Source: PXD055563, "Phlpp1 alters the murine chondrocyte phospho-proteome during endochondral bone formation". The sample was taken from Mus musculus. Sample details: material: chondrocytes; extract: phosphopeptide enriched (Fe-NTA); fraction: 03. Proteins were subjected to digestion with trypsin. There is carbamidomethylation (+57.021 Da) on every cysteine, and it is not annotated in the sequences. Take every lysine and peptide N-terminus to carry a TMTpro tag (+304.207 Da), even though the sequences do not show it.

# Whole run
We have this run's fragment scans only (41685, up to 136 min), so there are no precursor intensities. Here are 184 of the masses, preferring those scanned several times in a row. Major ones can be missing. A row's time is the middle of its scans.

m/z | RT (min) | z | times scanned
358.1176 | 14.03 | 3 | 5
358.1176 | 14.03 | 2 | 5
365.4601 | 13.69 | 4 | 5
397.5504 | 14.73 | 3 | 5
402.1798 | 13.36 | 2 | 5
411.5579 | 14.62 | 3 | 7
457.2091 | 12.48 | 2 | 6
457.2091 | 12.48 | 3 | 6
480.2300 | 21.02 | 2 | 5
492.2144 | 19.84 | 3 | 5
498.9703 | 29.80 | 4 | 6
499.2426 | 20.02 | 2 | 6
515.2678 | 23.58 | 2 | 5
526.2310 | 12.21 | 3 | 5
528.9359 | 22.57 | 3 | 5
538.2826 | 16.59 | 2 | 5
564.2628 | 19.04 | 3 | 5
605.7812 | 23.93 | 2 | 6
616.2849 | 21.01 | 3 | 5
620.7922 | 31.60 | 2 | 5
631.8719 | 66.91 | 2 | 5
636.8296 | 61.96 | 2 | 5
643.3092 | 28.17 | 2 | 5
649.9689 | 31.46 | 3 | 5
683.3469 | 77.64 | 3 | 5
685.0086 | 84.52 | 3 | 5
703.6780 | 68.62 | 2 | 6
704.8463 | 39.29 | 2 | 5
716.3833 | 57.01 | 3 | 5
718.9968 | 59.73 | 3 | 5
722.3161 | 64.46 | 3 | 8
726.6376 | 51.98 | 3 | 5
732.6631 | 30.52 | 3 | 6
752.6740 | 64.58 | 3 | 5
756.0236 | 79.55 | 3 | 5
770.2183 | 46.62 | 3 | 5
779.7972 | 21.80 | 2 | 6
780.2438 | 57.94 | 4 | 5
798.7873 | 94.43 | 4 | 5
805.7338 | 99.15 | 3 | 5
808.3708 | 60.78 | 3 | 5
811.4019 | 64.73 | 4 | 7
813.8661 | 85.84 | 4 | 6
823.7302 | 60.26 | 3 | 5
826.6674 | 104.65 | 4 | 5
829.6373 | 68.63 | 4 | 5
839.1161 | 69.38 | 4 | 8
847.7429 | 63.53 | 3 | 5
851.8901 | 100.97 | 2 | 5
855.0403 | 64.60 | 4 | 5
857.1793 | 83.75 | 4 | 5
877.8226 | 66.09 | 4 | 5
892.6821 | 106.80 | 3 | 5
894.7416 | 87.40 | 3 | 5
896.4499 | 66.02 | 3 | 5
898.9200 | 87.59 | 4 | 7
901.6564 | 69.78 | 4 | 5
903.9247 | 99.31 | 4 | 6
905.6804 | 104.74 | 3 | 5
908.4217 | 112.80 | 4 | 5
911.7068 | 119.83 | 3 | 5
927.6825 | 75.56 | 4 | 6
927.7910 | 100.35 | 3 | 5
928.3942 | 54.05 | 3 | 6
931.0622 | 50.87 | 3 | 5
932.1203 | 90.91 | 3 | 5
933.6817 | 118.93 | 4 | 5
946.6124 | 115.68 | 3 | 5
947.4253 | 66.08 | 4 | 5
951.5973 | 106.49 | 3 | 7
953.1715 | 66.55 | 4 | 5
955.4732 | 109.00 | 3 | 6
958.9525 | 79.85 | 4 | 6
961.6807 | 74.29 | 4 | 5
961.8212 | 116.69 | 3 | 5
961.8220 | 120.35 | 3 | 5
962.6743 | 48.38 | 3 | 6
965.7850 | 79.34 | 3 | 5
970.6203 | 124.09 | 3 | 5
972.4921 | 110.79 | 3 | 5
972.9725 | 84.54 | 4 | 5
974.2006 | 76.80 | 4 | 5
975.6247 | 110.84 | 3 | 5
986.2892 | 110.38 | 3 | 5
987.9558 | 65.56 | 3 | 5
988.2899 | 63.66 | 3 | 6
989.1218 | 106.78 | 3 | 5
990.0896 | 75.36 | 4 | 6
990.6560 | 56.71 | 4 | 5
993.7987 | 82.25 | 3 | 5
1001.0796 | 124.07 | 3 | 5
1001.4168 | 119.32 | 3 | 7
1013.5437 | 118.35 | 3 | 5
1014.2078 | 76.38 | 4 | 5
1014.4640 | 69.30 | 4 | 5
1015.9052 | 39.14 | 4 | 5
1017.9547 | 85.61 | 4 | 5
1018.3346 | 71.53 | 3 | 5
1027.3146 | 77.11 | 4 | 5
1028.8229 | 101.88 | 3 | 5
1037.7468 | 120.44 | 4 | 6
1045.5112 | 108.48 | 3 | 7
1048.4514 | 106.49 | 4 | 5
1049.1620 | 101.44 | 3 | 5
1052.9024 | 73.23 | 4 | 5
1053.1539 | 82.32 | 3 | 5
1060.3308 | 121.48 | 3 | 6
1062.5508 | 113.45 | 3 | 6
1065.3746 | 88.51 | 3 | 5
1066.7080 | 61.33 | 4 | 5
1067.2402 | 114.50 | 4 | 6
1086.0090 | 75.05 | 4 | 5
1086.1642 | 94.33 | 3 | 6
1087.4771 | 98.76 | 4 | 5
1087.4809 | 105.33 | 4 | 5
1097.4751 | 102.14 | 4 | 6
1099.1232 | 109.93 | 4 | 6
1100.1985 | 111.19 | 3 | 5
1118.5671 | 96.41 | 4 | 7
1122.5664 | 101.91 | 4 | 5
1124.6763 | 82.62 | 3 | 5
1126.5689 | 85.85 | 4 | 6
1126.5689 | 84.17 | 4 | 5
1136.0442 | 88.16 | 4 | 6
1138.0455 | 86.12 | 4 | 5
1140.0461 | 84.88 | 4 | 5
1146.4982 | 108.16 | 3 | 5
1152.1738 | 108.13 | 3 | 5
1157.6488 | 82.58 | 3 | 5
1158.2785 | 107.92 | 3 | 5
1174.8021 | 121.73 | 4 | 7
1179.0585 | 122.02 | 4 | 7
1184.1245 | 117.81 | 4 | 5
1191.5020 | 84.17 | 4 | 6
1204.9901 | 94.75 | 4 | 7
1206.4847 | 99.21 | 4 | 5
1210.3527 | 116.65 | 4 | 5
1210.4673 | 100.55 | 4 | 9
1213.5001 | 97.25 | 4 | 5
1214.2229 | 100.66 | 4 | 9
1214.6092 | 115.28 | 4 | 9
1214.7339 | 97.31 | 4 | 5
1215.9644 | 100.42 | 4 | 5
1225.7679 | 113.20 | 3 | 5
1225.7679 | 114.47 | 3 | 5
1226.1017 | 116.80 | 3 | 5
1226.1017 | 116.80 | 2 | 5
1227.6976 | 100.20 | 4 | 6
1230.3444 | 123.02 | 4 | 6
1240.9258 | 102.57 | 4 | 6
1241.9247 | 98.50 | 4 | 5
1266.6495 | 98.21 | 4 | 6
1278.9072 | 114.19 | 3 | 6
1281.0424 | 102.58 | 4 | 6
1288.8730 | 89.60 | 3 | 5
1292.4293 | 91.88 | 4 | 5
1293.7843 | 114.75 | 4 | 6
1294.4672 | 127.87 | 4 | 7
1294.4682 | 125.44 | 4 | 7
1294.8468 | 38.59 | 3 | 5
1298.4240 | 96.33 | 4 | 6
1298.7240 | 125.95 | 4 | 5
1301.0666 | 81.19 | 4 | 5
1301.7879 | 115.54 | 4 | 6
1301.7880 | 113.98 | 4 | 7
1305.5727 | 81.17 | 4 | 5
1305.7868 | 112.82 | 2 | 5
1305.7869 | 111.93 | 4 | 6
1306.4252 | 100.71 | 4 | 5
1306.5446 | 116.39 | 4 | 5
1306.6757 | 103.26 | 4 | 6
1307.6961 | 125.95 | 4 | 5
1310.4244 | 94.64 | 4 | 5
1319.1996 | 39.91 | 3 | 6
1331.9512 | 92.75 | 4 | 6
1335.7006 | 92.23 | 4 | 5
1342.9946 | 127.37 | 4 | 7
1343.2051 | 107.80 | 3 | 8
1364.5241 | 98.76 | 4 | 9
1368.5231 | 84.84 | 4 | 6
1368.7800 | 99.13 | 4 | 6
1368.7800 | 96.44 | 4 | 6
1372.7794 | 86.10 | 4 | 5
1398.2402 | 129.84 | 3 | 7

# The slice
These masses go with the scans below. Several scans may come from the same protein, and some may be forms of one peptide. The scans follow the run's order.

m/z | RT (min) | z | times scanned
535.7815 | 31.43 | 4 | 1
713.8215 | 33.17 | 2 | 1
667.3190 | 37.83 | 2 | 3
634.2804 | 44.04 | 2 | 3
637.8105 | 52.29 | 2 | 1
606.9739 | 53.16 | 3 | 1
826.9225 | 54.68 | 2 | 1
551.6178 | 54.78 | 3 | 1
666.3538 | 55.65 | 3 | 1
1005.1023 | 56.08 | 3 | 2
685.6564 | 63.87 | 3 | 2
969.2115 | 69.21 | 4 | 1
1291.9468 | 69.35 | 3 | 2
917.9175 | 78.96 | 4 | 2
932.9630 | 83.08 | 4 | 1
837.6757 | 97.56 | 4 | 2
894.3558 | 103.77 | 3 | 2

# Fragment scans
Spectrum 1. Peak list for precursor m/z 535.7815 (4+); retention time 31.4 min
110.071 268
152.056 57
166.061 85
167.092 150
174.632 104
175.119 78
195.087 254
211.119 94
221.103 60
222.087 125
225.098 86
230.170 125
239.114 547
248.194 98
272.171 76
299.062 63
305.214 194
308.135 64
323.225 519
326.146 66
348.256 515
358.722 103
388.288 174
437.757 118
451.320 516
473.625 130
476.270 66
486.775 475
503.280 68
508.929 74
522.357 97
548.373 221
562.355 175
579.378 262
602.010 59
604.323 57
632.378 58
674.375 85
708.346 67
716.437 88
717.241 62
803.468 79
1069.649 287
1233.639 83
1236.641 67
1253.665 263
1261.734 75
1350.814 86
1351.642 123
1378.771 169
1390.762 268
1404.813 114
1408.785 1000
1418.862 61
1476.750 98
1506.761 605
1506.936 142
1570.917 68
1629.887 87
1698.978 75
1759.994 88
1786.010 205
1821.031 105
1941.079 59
Rank 1: THSAGTS[Phospho]PTISHQK, less likely, 35% or THS[Phospho]AGTSPTISHQK, less likely, 25% or T[Phospho]HSAGTSPTISHQK, less likely, 20% or THSAGT[Phospho]SPTISHQK, less likely, 5%
Annotated peaks, assuming the first:
y1: 451.32
y2: 579.38
y3: 716.44
y3 2+: 358.72
y4: 803.47
y2-NH3: 562.36
H immonium: 110.07
tag ion: 305.21

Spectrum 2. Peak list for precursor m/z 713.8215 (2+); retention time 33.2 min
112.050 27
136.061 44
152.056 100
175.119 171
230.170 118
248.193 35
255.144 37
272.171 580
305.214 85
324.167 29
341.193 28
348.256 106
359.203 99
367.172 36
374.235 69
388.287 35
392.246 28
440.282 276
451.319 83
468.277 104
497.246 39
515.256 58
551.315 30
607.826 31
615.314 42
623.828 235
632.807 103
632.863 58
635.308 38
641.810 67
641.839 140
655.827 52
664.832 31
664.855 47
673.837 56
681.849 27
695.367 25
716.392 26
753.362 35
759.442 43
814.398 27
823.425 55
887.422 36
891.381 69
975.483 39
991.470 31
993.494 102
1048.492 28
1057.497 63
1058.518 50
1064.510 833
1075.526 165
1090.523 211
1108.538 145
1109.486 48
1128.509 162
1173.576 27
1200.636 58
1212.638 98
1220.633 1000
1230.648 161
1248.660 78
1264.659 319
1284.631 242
Rank 1: YM[Oxidation]SGQTS[Phospho]PR, more likely than not, 65% or YM[Oxidation]SGQT[Phospho]SPR, less likely, 30%
Annotated peaks, assuming the first:
y1: 175.12
y2: 272.17
b1: 468.28
b2: 615.31
b5: 887.42
y2-NH3: 255.14
y3-H3PO4: 341.19
b2-CH4SO: 551.32
b4-CH4SO: 695.37
b5-CH4SO: 823.43
b7-H3PO4: 1057.50
a1: 440.28
p-H3PO4 2+: 664.83
tag ion: 305.21

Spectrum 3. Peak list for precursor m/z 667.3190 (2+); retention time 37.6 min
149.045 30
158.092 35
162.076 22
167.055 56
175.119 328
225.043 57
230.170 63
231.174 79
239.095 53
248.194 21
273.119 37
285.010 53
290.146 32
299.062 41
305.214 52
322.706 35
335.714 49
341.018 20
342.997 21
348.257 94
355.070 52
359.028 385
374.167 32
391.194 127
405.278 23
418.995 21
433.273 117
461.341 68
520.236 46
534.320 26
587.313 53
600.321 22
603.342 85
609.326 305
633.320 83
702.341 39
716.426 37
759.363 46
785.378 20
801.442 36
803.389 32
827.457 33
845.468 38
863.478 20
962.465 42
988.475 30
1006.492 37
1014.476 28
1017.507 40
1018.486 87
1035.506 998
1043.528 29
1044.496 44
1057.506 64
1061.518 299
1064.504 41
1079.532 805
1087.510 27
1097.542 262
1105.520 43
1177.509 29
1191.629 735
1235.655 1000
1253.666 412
Rank 1: QTS[Phospho]IETDR, highly likely, 90%
Annotated peaks:
y1: 175.12
y2: 290.15
y3: 391.19
y4: 520.24
y5: 633.32
b1: 433.27
b2: 534.32
b6: 1044.50
y1-NH3: 158.09
y2-NH3: 273.12
y3-NH3: 374.17
y6-H3PO4: 702.34
y7-H3PO4: 803.39
b3-H3PO4: 603.34
b4-H3PO4: 716.43
b5-H3PO4: 845.47
a1: 405.28
tag ion: 305.21

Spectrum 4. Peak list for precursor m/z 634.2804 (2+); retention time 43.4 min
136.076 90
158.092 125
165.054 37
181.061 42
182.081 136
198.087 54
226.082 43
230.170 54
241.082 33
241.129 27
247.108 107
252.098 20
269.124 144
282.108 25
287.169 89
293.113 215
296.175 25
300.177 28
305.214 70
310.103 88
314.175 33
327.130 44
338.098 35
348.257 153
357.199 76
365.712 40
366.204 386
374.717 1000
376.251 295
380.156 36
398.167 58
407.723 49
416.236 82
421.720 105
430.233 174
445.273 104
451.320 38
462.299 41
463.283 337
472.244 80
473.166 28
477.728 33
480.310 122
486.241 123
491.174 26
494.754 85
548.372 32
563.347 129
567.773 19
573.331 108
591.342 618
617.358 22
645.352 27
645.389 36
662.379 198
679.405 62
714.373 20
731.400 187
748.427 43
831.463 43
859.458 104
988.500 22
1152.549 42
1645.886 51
Rank 1: ASQAS[Phospho]QEY, almost certain, 98%
Annotated peaks:
y1: 182.08
b1: 376.25
b2: 463.28
b3: 591.34
b4: 662.38
y2-H2O: 293.11
b2-H2O: 445.27
b3-H2O: 573.33
b4-NH3: 645.35
b5-H3PO4: 731.40
b6-H3PO4: 859.46
b7-H3PO4: 988.50
a1: 348.26
a3: 563.35
Y immonium: 136.08
tag ion: 305.21

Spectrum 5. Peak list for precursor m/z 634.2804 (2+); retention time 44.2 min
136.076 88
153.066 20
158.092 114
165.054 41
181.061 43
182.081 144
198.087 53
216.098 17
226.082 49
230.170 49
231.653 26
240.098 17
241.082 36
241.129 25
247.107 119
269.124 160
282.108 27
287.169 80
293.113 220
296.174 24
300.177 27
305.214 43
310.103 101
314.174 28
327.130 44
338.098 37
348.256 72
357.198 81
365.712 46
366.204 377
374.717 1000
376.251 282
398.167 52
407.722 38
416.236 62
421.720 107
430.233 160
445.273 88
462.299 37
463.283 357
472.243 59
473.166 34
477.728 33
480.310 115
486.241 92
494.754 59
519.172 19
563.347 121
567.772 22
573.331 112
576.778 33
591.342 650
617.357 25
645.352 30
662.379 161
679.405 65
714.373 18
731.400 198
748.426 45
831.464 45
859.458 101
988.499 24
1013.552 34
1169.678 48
The same precursor as scan 4. Recurring here: that scan's b1, b2, b3, b4 and y1.
Rank 1: ASQAS[Phospho]QEY, almost certain, 99%
Annotated peaks:
y1: 182.08
b1: 376.25
b2: 463.28
b3: 591.34
b4: 662.38
y2-H2O: 293.11
b2-H2O: 445.27
b3-H2O: 573.33
b4-NH3: 645.35
b5-H3PO4: 731.40
b6-H3PO4: 859.46
b7-H3PO4: 988.50
a1: 348.26
a3: 563.35
int. SQ-H2O: 198.09
int. SQ: 216.10
Y immonium: 136.08
tag ion: 305.21

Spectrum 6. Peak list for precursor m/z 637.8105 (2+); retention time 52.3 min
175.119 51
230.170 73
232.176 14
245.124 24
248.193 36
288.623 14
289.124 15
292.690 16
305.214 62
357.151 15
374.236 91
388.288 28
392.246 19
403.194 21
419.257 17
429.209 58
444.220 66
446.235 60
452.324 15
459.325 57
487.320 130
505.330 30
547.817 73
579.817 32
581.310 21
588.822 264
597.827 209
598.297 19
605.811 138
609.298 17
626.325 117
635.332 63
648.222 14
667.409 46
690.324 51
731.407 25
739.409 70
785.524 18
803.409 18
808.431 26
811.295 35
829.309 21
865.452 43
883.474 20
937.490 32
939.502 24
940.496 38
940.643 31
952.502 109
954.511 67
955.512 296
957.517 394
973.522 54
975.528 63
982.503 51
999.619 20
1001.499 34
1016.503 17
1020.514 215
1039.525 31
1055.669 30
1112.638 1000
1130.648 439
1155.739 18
Rank 1: S[Phospho]IPM[Oxidation]PSSR, highly likely, 90%
Annotated peaks:
y1: 175.12
y4: 446.24
y6: 690.32
y7: 803.41
y2-NH3: 245.12
y4-NH3: 429.21
y5-NH3 2+: 288.62
y6-CH4SO: 626.33
y7-CH4SO: 739.41
b2-H3PO4: 487.32
b4-H3PO4: 731.41
a1: 444.22
p-H3PO4 2+: 588.82
p-CH4SO 2+: 605.81
tag ion: 305.21

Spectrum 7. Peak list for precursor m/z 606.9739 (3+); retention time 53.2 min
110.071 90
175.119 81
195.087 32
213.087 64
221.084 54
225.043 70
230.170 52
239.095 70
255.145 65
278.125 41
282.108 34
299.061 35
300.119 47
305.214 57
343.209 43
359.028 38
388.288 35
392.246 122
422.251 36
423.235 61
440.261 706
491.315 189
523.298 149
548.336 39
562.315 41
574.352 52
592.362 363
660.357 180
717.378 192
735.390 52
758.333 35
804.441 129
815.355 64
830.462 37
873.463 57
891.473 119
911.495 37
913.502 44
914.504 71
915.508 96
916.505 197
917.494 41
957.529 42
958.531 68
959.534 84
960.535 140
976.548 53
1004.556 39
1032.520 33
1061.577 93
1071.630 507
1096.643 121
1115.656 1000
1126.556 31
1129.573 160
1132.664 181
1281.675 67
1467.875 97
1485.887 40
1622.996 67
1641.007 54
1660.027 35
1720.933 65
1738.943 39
Rank 1: SVTPDSLGHT[Phospho]PPAR, almost certain, 99%
Annotated peaks:
y1: 175.12
y3: 343.21
y4: 440.26
y6: 758.33
y7: 815.36
b1: 392.25
b2: 491.32
b3: 592.36
b5: 804.44
b6: 891.47
b7: 1004.56
b8: 1061.58
y4-H2O: 422.25
y4-NH3: 423.24
y5-H3PO4: 523.30
y6-H3PO4: 660.36
y7-H3PO4: 717.38
y8-H3PO4: 830.46
y9-H3PO4: 917.49
y10-H3PO4: 1032.52
y11-H3PO4: 1129.57
b3-H2O: 574.35
b6-H2O: 873.46
b10-H3PO4: 1281.68
int. GH: 195.09
int. PD: 213.09
int. PDS-H2O: 282.11
int. PDS: 300.12
H immonium: 110.07
tag ion: 305.21

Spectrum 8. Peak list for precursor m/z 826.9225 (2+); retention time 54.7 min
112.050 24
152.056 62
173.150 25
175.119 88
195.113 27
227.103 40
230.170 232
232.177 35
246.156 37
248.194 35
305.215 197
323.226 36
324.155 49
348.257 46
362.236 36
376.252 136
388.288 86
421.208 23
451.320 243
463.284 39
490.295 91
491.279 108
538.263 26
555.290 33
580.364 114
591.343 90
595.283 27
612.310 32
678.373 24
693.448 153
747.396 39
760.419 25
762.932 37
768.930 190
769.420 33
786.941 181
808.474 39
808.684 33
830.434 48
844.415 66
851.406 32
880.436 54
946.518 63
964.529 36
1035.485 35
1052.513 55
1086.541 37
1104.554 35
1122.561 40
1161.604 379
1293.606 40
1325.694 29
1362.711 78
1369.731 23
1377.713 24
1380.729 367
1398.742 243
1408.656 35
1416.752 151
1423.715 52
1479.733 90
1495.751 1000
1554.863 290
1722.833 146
Rank 1: ANTSS[Phospho]DLEK, highly likely, 95%
Annotated peaks:
y1: 451.32
y2: 580.36
y3: 693.45
y4: 808.47
b1: 376.25
b2: 490.30
b3: 591.34
b4: 678.37
y6-H3PO4: 964.53
b5-H3PO4: 747.40
b8-H3PO4: 1104.55
a1: 348.26
tag ion: 305.22

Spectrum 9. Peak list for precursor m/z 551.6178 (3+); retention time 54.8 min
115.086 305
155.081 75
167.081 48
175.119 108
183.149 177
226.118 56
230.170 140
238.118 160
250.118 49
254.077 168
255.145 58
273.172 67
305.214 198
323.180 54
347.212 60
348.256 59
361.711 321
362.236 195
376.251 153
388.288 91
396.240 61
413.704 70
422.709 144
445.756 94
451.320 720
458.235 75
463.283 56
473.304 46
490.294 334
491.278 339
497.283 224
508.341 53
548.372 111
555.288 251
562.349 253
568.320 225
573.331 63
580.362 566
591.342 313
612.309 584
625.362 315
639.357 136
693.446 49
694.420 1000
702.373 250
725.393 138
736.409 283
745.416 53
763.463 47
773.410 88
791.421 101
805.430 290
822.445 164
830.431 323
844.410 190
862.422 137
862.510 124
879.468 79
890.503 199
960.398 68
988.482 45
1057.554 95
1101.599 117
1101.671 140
Same neutral mass as scan 8, in a different charge state and at about the same time. Recurring here: scan 8's b1, b2, b3, y1, y2 and y3.
Rank 1: ANTSS[Phospho]DLEK, about even, 55% or ANTS[Phospho]SDLEK, about even, 45%
Annotated peaks, assuming the first:
y1: 451.32
y2: 580.36
y3: 693.45
b1: 376.25
b2: 490.29
b3: 591.34
b6: 960.40
y2-H2O: 562.35
b3-H2O: 573.33
b6-H3PO4: 862.42
a1: 348.26
tag ion: 305.21
Apparently also in the isolation window: GEPGGAGPIGPPGER (3+, m/z 551.30): y1 175.12, y4 458.24, b2 491.28, y5 555.29, y6 612.31, b5 702.37, y7 725.39, b6 773.41, y8 822.45, b7 830.43, y9 879.47

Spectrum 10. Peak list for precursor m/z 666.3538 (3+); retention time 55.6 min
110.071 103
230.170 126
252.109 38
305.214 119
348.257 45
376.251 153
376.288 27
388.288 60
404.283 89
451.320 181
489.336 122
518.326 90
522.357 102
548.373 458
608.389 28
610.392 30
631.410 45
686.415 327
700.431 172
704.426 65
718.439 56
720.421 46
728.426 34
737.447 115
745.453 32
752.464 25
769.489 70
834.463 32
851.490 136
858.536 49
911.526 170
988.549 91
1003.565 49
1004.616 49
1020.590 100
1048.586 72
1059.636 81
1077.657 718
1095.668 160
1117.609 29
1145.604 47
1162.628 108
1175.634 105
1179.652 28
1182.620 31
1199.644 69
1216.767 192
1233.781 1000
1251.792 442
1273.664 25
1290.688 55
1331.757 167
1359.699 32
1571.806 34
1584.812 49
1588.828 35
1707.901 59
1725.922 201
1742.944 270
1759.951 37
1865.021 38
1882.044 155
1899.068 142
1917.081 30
Rank 1: VNLS[Phospho]PNHNQSAK, almost certain, 99%
Annotated peaks:
y1: 451.32
y2: 522.36
y4: 737.45
y5: 851.49
y6: 988.55
y8: 1199.64
b1: 404.28
b2: 518.33
b3: 631.41
y4-NH3: 720.42
y5-NH3: 834.46
y8-NH3: 1182.62
b4-H3PO4: 700.43
b6-H3PO4: 911.53
b7-H3PO4: 1048.59
b8-H3PO4: 1162.63
b9-H3PO4: 1290.69
a1: 376.29
H immonium: 110.07
tag ion: 305.21

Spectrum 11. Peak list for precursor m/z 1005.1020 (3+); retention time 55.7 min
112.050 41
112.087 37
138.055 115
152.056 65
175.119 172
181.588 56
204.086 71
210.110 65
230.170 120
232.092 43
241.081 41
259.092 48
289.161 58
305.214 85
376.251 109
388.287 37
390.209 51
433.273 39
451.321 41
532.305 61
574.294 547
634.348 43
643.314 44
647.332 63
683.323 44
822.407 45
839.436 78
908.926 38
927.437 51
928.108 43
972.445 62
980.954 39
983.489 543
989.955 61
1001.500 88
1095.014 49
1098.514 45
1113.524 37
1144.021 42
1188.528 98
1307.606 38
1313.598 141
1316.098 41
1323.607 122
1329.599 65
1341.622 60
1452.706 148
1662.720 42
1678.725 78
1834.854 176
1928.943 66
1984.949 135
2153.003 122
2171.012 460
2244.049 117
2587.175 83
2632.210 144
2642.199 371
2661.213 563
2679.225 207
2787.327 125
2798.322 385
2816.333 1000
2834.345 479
Rank 1: ASS[Phospho]DGEGTMSRPASVDGSPVS[Phospho]PSTNR, about even, 60% or AS[Phospho]SDGEGTMSRPASVDGSPVS[Phospho]PSTNR, less likely, 35%
Annotated peaks, assuming the first:
y1: 175.12
y2: 289.16
y3: 390.21
y5: 574.29
b1: 376.25
y6-H3PO4: 643.31
y8-H3PO4: 839.44
y10-H3PO4: 983.49
y11-H3PO4: 1098.51
y15-H3PO4: 1452.71
y20-H3PO4: 1984.95
y22-H3PO4: 2171.01
b3-H3PO4: 532.31
b4-H3PO4: 647.33
b11-H3PO4 2+: 683.32
b16-H3PO4: 1834.85
b18-H3PO4 2+: 989.96
p-H3PO4 3+: 972.45
R-NH3 immonium: 112.09
tag ion: 305.21

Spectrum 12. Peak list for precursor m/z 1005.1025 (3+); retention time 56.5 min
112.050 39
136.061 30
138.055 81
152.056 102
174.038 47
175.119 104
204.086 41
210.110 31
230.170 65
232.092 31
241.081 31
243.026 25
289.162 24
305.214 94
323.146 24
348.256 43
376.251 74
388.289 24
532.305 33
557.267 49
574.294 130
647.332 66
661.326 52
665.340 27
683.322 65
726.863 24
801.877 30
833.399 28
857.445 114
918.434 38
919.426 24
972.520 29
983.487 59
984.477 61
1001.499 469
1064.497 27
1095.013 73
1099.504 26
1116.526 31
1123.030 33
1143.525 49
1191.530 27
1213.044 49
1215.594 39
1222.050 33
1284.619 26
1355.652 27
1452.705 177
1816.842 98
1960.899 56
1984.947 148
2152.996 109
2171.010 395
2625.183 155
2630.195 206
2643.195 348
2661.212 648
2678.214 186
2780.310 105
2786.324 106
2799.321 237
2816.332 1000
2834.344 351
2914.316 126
Rank 1: ASS[Phospho]DGEGTMSRPAS[Phospho]VDGSPVSPSTNR, more likely than not, 65% or AS[Phospho]SDGEGTMSRPAS[Phospho]VDGSPVSPSTNR, less likely, 30%
Annotated peaks, assuming the first:
y1: 175.12
y2: 289.16
y5: 574.29
y6: 661.33
y8: 857.45
y10: 1001.50
y11: 1116.53
y12: 1215.59
b1: 376.25
y5-NH3: 557.27
y10-H2O: 983.49
y10-NH3: 984.48
y11-NH3: 1099.50
y13-H3PO4: 1284.62
y14-H3PO4: 1355.65
y15-H3PO4: 1452.71
y15-H3PO4 2+: 726.86
y20-H3PO4: 1984.95
y22-H3PO4: 2171.01
y23-H3PO4 2+: 1143.53
b3-H3PO4: 532.31
b4-H3PO4: 647.33
b6-H3PO4: 833.40
b11-H3PO4 2+: 683.32
a1: 348.26
tag ion: 305.21

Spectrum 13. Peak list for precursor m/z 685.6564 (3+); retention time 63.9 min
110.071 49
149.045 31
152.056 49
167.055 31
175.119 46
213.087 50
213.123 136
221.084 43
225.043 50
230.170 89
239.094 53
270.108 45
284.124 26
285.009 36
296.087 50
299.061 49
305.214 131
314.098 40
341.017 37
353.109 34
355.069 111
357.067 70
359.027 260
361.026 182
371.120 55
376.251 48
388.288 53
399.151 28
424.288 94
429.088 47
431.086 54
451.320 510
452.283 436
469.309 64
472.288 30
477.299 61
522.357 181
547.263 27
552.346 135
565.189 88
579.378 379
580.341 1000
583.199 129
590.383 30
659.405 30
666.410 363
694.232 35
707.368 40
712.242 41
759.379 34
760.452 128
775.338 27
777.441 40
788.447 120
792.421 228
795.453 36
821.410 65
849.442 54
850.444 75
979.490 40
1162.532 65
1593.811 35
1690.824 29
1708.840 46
Rank 1: FQPDGES[Phospho]DESGAK, almost certain, 99%
Annotated peaks:
y1: 451.32
y2: 522.36
y3: 579.38
y4: 666.41
y5: 795.45
b1: 452.28
b2: 580.34
b4: 792.42
b5: 849.44
y5-H2O: 777.44
b8-H3PO4: 1162.53
a1: 424.29
a2: 552.35
int. PD: 213.09
int. PDG: 270.11
int. PDGE: 399.15
tag ion: 305.21

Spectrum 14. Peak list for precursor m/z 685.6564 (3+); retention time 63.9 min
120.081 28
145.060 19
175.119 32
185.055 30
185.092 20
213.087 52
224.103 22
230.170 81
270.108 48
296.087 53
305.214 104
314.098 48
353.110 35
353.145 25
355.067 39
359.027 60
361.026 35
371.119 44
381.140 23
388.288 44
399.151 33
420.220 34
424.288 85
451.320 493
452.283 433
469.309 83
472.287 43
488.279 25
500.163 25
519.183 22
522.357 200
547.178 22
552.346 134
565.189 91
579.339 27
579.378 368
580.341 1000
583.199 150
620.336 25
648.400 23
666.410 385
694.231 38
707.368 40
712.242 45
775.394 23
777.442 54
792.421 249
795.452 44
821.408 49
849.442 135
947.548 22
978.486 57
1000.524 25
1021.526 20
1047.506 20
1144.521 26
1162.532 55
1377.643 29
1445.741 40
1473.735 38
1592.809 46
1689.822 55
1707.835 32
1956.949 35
The same precursor as scan 13 and at about the same time. Recurring here: scan 13's b2, b4, b5, y1, y2, y3, y4 and y5.
Rank 1: FQPDGES[Phospho]DESGAK, almost certain, 99%
Annotated peaks:
y1: 451.32
y2: 522.36
y3: 579.38
y4: 666.41
y5: 795.45
b1: 452.28
b2: 580.34
b4: 792.42
b5: 849.44
b6: 978.49
y4-H2O: 648.40
y5-H2O: 777.44
y11-H3PO4: 1377.64
b4-NH3: 775.39
b7-H3PO4: 1047.51
b8-H3PO4: 1162.53
a1: 424.29
a2: 552.35
int. SG: 145.06
int. PD-CO: 185.09
int. PD: 213.09
int. PDG: 270.11
int. PDGE: 399.15
F immonium: 120.08
tag ion: 305.21

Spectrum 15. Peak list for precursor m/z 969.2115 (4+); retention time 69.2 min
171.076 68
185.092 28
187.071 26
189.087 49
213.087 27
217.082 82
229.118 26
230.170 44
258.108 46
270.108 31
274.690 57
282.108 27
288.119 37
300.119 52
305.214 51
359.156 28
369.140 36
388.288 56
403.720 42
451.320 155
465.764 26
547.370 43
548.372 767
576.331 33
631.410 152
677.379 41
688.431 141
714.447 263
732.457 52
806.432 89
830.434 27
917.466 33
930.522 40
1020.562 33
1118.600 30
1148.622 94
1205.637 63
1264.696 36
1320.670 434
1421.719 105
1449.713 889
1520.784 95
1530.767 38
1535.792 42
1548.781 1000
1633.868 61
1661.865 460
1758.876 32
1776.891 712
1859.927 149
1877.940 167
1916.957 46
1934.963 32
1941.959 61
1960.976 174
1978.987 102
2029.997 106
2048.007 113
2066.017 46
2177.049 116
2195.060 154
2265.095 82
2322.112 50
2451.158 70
Rank 1: ERTDLTQGDEVIDTTSEAGETSSTSETT[Phospho]PK, highly likely, 95%
Annotated peaks:
y1: 451.32
y2: 548.37
y2 2+: 274.69
y4: 830.43
b4: 806.43
b4 2+: 403.72
b6: 1020.56
b7: 1148.62
b8: 1205.64
b9: 1320.67
b10: 1449.71
b11: 1548.78
b12: 1661.87
b13: 1776.89
b14: 1877.94
b15: 1978.99
b16: 2066.02
b17: 2195.06
y3-H3PO4: 631.41
y4-H3PO4: 732.46
b11-H2O: 1530.77
b13-H2O: 1758.88
b14-H2O: 1859.93
b15-H2O: 1960.98
b16-H2O: 2048.01
b17-H2O: 2177.05
a10: 1421.72
a11: 1520.78
a12: 1633.87
int. TS-H2O: 171.08
int. GE: 187.07
int. TS: 189.09
int. TD: 217.08
int. DL: 229.12
int. EAG: 258.11
int. SEA-H2O: 270.11
int. SEA: 288.12
int. AGET: 359.16
tag ion: 305.21

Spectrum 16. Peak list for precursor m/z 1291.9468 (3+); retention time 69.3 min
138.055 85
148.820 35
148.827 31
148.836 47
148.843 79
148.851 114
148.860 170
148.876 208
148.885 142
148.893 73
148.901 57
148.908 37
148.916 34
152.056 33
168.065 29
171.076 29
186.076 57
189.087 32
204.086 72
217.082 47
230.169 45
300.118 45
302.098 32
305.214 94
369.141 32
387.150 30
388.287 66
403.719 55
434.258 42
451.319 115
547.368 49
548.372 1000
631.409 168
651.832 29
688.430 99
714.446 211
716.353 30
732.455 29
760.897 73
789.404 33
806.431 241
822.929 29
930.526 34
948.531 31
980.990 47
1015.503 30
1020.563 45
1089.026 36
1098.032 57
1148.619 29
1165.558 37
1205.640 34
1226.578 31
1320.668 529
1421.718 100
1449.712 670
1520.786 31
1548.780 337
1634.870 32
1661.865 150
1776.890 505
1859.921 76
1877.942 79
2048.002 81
Same neutral mass as scan 15, in a different charge state and at about the same time. The peaks in common include scan 15's b9, b10, b11, b12, b13, b14, y1 and y2.
Rank 1: ERTDLTQGDEVIDTTSEAGETSSTSETT[Phospho]PK, highly likely, 95%
Annotated peaks:
y1: 451.32
y2: 548.37
b1: 434.26
b4: 806.43
b4 2+: 403.72
b6: 1020.56
b7: 1148.62
b8: 1205.64
b9: 1320.67
b10: 1449.71
b11: 1548.78
b12: 1661.87
b13: 1776.89
b14: 1877.94
b17 2+: 1098.03
b20 2+: 1226.58
y3-H3PO4: 631.41
y4-H3PO4: 732.46
y6-H3PO4: 948.53
b4-NH3: 789.40
b9-H2O 2+: 651.83
b10-H2O 2+: 716.35
b12-NH3 2+: 822.93
b14-H2O: 1859.92
b15-H2O 2+: 980.99
b16-H2O: 2048.00
b17-H2O 2+: 1089.03
a10: 1421.72
a11: 1520.79
int. TS-H2O: 171.08
int. TS: 189.09
int. TD: 217.08
int. GDE: 302.10
int. EAGE: 387.15
tag ion: 305.21

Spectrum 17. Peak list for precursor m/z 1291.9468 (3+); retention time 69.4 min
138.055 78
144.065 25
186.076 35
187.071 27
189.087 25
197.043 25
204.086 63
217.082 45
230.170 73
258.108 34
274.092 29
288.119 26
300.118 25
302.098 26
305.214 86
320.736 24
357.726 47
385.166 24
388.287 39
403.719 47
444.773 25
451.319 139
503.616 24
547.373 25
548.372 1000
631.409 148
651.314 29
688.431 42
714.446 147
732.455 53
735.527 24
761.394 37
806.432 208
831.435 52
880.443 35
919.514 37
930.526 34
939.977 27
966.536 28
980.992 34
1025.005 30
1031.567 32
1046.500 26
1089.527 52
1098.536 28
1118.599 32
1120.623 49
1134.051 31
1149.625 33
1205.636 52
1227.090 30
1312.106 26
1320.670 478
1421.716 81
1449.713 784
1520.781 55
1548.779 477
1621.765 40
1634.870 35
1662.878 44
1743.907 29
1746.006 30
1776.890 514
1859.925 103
The same precursor as scan 16 and at about the same time. The peaks in common include that scan's b4 2+, b8, b9, b10, b11, b13, y1 and y2.
Rank 1: ERTDLTQGDEVIDTTSEAGETSSTSETT[Phospho]PK, more likely than not, 75%
Annotated peaks:
y1: 451.32
y2: 548.37
y6: 1046.50
b4: 806.43
b4 2+: 403.72
b5: 919.51
b8: 1205.64
b9: 1320.67
b10: 1449.71
b11: 1548.78
b12 2+: 831.44
b13: 1776.89
y3-H3PO4: 631.41
y4-H3PO4: 732.46
b13-NH3 2+: 880.44
b14-H2O: 1859.93
b15-H2O 2+: 980.99
b16-NH3 2+: 1025.01
b17-NH3 2+: 1089.53
b22-NH3 2+: 1312.11
a10: 1421.72
a11: 1520.78
int. GE: 187.07
int. TS: 189.09
int. TD: 217.08
int. EAG: 258.11
int. SEA: 288.12
int. GDE: 302.10
tag ion: 305.21

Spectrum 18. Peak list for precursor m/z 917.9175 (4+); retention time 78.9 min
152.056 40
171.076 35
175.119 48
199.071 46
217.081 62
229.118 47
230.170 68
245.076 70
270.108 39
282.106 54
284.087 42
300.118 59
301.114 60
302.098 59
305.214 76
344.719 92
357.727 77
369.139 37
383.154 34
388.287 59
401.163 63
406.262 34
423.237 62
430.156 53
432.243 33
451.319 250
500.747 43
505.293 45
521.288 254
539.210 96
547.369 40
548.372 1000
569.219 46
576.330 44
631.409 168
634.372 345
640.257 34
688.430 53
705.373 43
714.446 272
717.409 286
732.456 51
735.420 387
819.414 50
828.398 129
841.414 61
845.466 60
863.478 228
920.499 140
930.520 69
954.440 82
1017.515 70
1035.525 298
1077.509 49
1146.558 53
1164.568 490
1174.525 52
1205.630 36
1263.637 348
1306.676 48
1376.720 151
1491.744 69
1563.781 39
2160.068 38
Rank 1: TDLTQGDEVIDTTS[Phospho]EAGETSSTSETT[Phospho]PK, less likely, 20% or TDLTQGDEVIDTTSEAGETSSTS[Phospho]ETT[Phospho]PK, less likely, 15% or TDLTQGDEVIDTTSEAGETSS[Phospho]TSETT[Phospho]PK, less likely, 15% or TDLTQGDEVIDTTSEAGETS[Phospho]STSETT[Phospho]PK, less likely, 10%
Annotated peaks, assuming the first:
y1: 451.32
y2: 548.37
b1: 406.26
b2: 521.29
b3: 634.37
b4: 735.42
b5: 863.48
b6: 920.50
b7: 1035.53
b8: 1164.57
b9: 1263.64
b10: 1376.72
b11: 1491.74
y3-H3PO4: 631.41
y4-H3PO4: 732.46
b4-H2O: 717.41
b5-H2O: 845.47
b7-H2O: 1017.52
b8-H2O: 1146.56
int. DT-H2O: 199.07
int. DT: 217.08
int. DL: 229.12
int. DE: 245.08
int. GDE-H2O: 284.09
int. QGD: 301.11
int. GDE: 302.10
int. GDEV: 401.16
int. QGDE: 430.16
tag ion: 305.21

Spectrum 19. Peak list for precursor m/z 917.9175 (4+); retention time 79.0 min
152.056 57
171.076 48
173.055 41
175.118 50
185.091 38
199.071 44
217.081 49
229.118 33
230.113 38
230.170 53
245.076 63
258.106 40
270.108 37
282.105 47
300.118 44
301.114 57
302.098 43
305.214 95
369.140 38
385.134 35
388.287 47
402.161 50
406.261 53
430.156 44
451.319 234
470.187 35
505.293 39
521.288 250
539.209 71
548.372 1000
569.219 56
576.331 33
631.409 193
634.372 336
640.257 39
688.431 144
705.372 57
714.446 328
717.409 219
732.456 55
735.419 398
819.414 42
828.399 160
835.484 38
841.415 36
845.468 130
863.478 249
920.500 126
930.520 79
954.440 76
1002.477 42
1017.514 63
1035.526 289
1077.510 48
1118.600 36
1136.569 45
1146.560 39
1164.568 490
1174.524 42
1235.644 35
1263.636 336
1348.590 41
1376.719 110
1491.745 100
Rank 1: TDLTQGDEVIDTTS[Phospho]EAGETSSTSETT[Phospho]PK, less likely, 15% or TDLTQGDEVIDTTSEAGETSSTS[Phospho]ETT[Phospho]PK, less likely, 15% or TDLTQGDEVIDTTSEAGETSS[Phospho]TSETT[Phospho]PK, less likely, 15% or TDLTQGDEVIDTTSEAGETS[Phospho]STSETT[Phospho]PK, less likely, 15%
Annotated peaks, assuming the first:
y1: 451.32
y2: 548.37
b1: 406.26
b2: 521.29
b3: 634.37
b4: 735.42
b5: 863.48
b6: 920.50
b7: 1035.53
b8: 1164.57
b9: 1263.64
b10: 1376.72
b11: 1491.75
y3-H3PO4: 631.41
y4-H3PO4: 732.46
b4-H2O: 717.41
b5-H2O: 845.47
b7-H2O: 1017.51
b8-H2O: 1146.56
a5: 835.48
a8: 1136.57
a9: 1235.64
int. GD: 173.06
int. DT-H2O: 199.07
int. DT: 217.08
int. DL: 229.12
int. TQ: 230.11
int. DE: 245.08
int. EAG: 258.11
int. QGD: 301.11
int. GDE: 302.10
int. TQGD: 402.16
int. QGDE: 430.16
tag ion: 305.21

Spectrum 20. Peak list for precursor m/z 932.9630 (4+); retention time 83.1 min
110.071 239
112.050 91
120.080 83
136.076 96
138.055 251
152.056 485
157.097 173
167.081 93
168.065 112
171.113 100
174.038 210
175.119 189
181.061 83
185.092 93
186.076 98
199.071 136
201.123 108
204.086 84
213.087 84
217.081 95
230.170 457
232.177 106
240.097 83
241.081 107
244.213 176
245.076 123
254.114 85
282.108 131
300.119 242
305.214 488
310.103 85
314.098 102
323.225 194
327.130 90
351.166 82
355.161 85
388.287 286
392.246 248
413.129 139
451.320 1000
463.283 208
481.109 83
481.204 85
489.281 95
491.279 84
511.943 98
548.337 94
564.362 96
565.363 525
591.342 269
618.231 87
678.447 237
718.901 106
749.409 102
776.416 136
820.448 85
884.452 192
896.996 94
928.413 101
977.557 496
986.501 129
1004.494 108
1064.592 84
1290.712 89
Rank 1: SAQGTES[Phospho]GKDSEQEN[Deamidated]GLGSLSPSDLNK, highly likely, 85%
Annotated peaks:
y1: 451.32
y2: 565.36
y3: 678.45
y6: 977.56
y6 2+: 489.28
y7: 1064.59
b1: 392.25
b2: 463.28
b3: 591.34
b5: 749.41
y2-NH3: 548.34
b8-H3PO4: 1004.49
b9-H3PO4 2+: 718.90
b10-H3PO4 2+: 776.42
b12-H3PO4 2+: 884.45
int. PSD-H2O: 282.11
int. PSD: 300.12
tag ion: 305.21

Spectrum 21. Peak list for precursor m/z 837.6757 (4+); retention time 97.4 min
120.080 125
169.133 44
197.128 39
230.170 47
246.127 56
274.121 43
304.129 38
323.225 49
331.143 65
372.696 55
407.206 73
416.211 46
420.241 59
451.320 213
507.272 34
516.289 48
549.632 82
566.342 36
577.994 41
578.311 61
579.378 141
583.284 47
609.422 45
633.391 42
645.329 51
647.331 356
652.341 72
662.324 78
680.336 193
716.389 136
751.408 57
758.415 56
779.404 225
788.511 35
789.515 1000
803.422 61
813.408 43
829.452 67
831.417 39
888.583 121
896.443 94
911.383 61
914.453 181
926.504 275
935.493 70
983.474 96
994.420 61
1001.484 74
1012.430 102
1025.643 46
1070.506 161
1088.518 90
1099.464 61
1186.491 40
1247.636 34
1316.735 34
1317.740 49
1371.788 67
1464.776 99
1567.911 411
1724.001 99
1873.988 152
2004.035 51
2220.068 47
Rank 1: DSAS[Phospho]PSTSSFCLGVPVATSSHVPIQK, almost certain, 99%
Annotated peaks:
y1: 451.32
y2: 579.38
y4: 789.52
y5: 888.58
y6: 1025.64
y10: 1371.79
y12: 1567.91
y14: 1724.00
b1: 420.24
b2: 507.27
b3: 578.31
b4-H3PO4: 647.33
b6-H3PO4: 831.42
b6-H2O: 911.38
b7-H2O: 1012.43
b8-H2O: 1099.46
b9-H2O: 1186.49
int. VP-CO: 169.13
int. VP: 197.13
int. CL-CO: 246.13
int. CL: 274.12
int. CLG: 331.14
F immonium: 120.08

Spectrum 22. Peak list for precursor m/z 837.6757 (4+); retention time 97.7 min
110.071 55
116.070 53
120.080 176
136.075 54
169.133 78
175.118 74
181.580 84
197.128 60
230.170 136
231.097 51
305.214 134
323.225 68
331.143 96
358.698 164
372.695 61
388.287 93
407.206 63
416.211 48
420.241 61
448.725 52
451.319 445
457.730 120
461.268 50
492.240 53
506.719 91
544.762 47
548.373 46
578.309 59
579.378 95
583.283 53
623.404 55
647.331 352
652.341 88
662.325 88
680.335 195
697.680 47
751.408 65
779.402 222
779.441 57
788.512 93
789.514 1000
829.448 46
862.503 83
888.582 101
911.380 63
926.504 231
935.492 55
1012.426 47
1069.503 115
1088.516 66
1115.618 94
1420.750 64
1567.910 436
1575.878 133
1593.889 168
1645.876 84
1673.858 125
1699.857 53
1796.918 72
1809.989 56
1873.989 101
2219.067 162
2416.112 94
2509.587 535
Same precursor as scan 21 and at about the same time. Recurring here: that scan's b1, b3, y1, y2, y4, y5 and y12.
Rank 1: DSAS[Phospho]PSTSSFCLGVPVATSSHVPIQK, highly likely, 90%
Annotated peaks:
y1: 451.32
y2: 579.38
y4: 789.51
y5: 888.58
y12: 1567.91
y14 2+: 862.50
b1: 420.24
b3: 578.31
b4-H3PO4: 647.33
b6-H2O: 911.38
b7-H2O: 1012.43
int. CLG: 331.14
H immonium: 110.07
F immonium: 120.08
tag ion: 305.21

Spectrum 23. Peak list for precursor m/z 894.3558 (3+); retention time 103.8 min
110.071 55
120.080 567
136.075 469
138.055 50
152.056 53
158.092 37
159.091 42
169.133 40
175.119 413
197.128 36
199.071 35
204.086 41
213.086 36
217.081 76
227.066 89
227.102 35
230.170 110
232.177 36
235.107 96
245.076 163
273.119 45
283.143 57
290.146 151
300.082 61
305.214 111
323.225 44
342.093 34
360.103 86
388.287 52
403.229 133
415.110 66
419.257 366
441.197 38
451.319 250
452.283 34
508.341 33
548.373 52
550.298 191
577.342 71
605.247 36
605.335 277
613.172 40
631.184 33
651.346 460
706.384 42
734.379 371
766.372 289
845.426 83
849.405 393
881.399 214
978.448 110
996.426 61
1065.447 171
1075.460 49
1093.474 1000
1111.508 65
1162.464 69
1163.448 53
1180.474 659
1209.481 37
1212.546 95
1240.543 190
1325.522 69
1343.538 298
Rank 1: NWEDEDFYDS[Phospho]DDDTFLDR, almost certain, 99%
Annotated peaks:
y1: 175.12
y2: 290.15
y3: 403.23
y4: 550.30
y5: 651.35
y6: 766.37
y7: 881.40
y8: 996.43
b1: 419.26
b2: 605.34
b3: 734.38
b4: 849.41
b5: 978.45
b6: 1093.47
b7: 1240.54
y1-NH3: 158.09
y2-NH3: 273.12
y9-H3PO4: 1065.45
y10-H3PO4: 1180.47
y11-H3PO4: 1343.54
b6-H2O: 1075.46
a2: 577.34
a3: 706.38
a7: 1212.55
int. DT-H2O: 199.07
int. DT: 217.08
int. ED-H2O: 227.07
int. ED: 245.08
int. DED-H2O: 342.09
int. DED: 360.10
F immonium: 120.08
Y immonium: 136.08
W immonium: 159.09
tag ion: 305.21

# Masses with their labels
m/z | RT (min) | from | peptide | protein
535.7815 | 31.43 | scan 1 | THSAGTS[Phospho]PTISHQK (site uncertain) | Irs1
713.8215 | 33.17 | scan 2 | YM[Oxidation]SGQTS[Phospho]PR (site uncertain) | Rabgef1
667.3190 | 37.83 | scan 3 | QTS[Phospho]IETDR | Rabgef1
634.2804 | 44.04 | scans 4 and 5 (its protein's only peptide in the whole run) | ASQAS[Phospho]QEY | H2ax (rests on one peptide)
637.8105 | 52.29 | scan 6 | S[Phospho]IPM[Oxidation]PSSR | Irs1
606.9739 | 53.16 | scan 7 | SVTPDSLGHT[Phospho]PPAR | Irs1
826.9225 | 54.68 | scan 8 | ANTSS[Phospho]DLEK | Ranbp2
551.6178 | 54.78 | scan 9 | ANTSS[Phospho]DLEK (site uncertain) | Ranbp2
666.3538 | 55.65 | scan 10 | VNLS[Phospho]PNHNQSAK | Irs1
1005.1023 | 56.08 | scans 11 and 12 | ASS[Phospho]DGEGTMSRPAS[Phospho]VDGSPVSPSTNR (site uncertain) | Irs1
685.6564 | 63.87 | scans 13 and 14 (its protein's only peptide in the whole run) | FQPDGES[Phospho]DESGAK | Pum3 (rests on one peptide)
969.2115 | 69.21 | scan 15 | ERTDLTQGDEVIDTTSEAGETSSTSETT[Phospho]PK | Ranbp2
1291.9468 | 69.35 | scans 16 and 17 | ERTDLTQGDEVIDTTSEAGETSSTSETT[Phospho]PK | Ranbp2
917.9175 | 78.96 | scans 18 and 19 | TDLTQGDEVIDTTS[Phospho]EAGETSSTSETT[Phospho]PK (only a guess) | Ranbp2, if the peptide is right
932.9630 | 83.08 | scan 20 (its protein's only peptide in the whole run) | SAQGTES[Phospho]GKDSEQEN[Deamidated]GLGSLSPSDLNK | Smg6 (rests on one peptide)
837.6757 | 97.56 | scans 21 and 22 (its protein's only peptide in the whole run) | DSAS[Phospho]PSTSSFCLGVPVATSSHVPIQK | Cul4b (rests on one peptide)
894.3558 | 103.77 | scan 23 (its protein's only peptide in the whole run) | NWEDEDFYDS[Phospho]DDDTFLDR | Slc4a1ap (rests on one peptide)

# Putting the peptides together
- Scans 1, 6, 7, 10, 11 and 12: 5 peptides of Insulin receptor substrate 1 (Irs1, P35569). These scans cover residues 323-348, 369-376, 439-452, 520-533 and 1071-1082 of its 1233 residues.
- Scans 2 and 3: 2 peptides of Rab5 GDP/GTP exchange factor (Rabgef1, Q9JM13). These scans cover residues 130-137 and 384-392 of its 491 residues.
- Scans 8, 9, 15 and 16: 2 peptides of E3 SUMO-protein ligase RanBP2 (Ranbp2, Q9ERU9). These scans cover residues 1827-1835 and 2315-2344 of its 3053 residues. Scans 17, 18 and 19 may belong here too.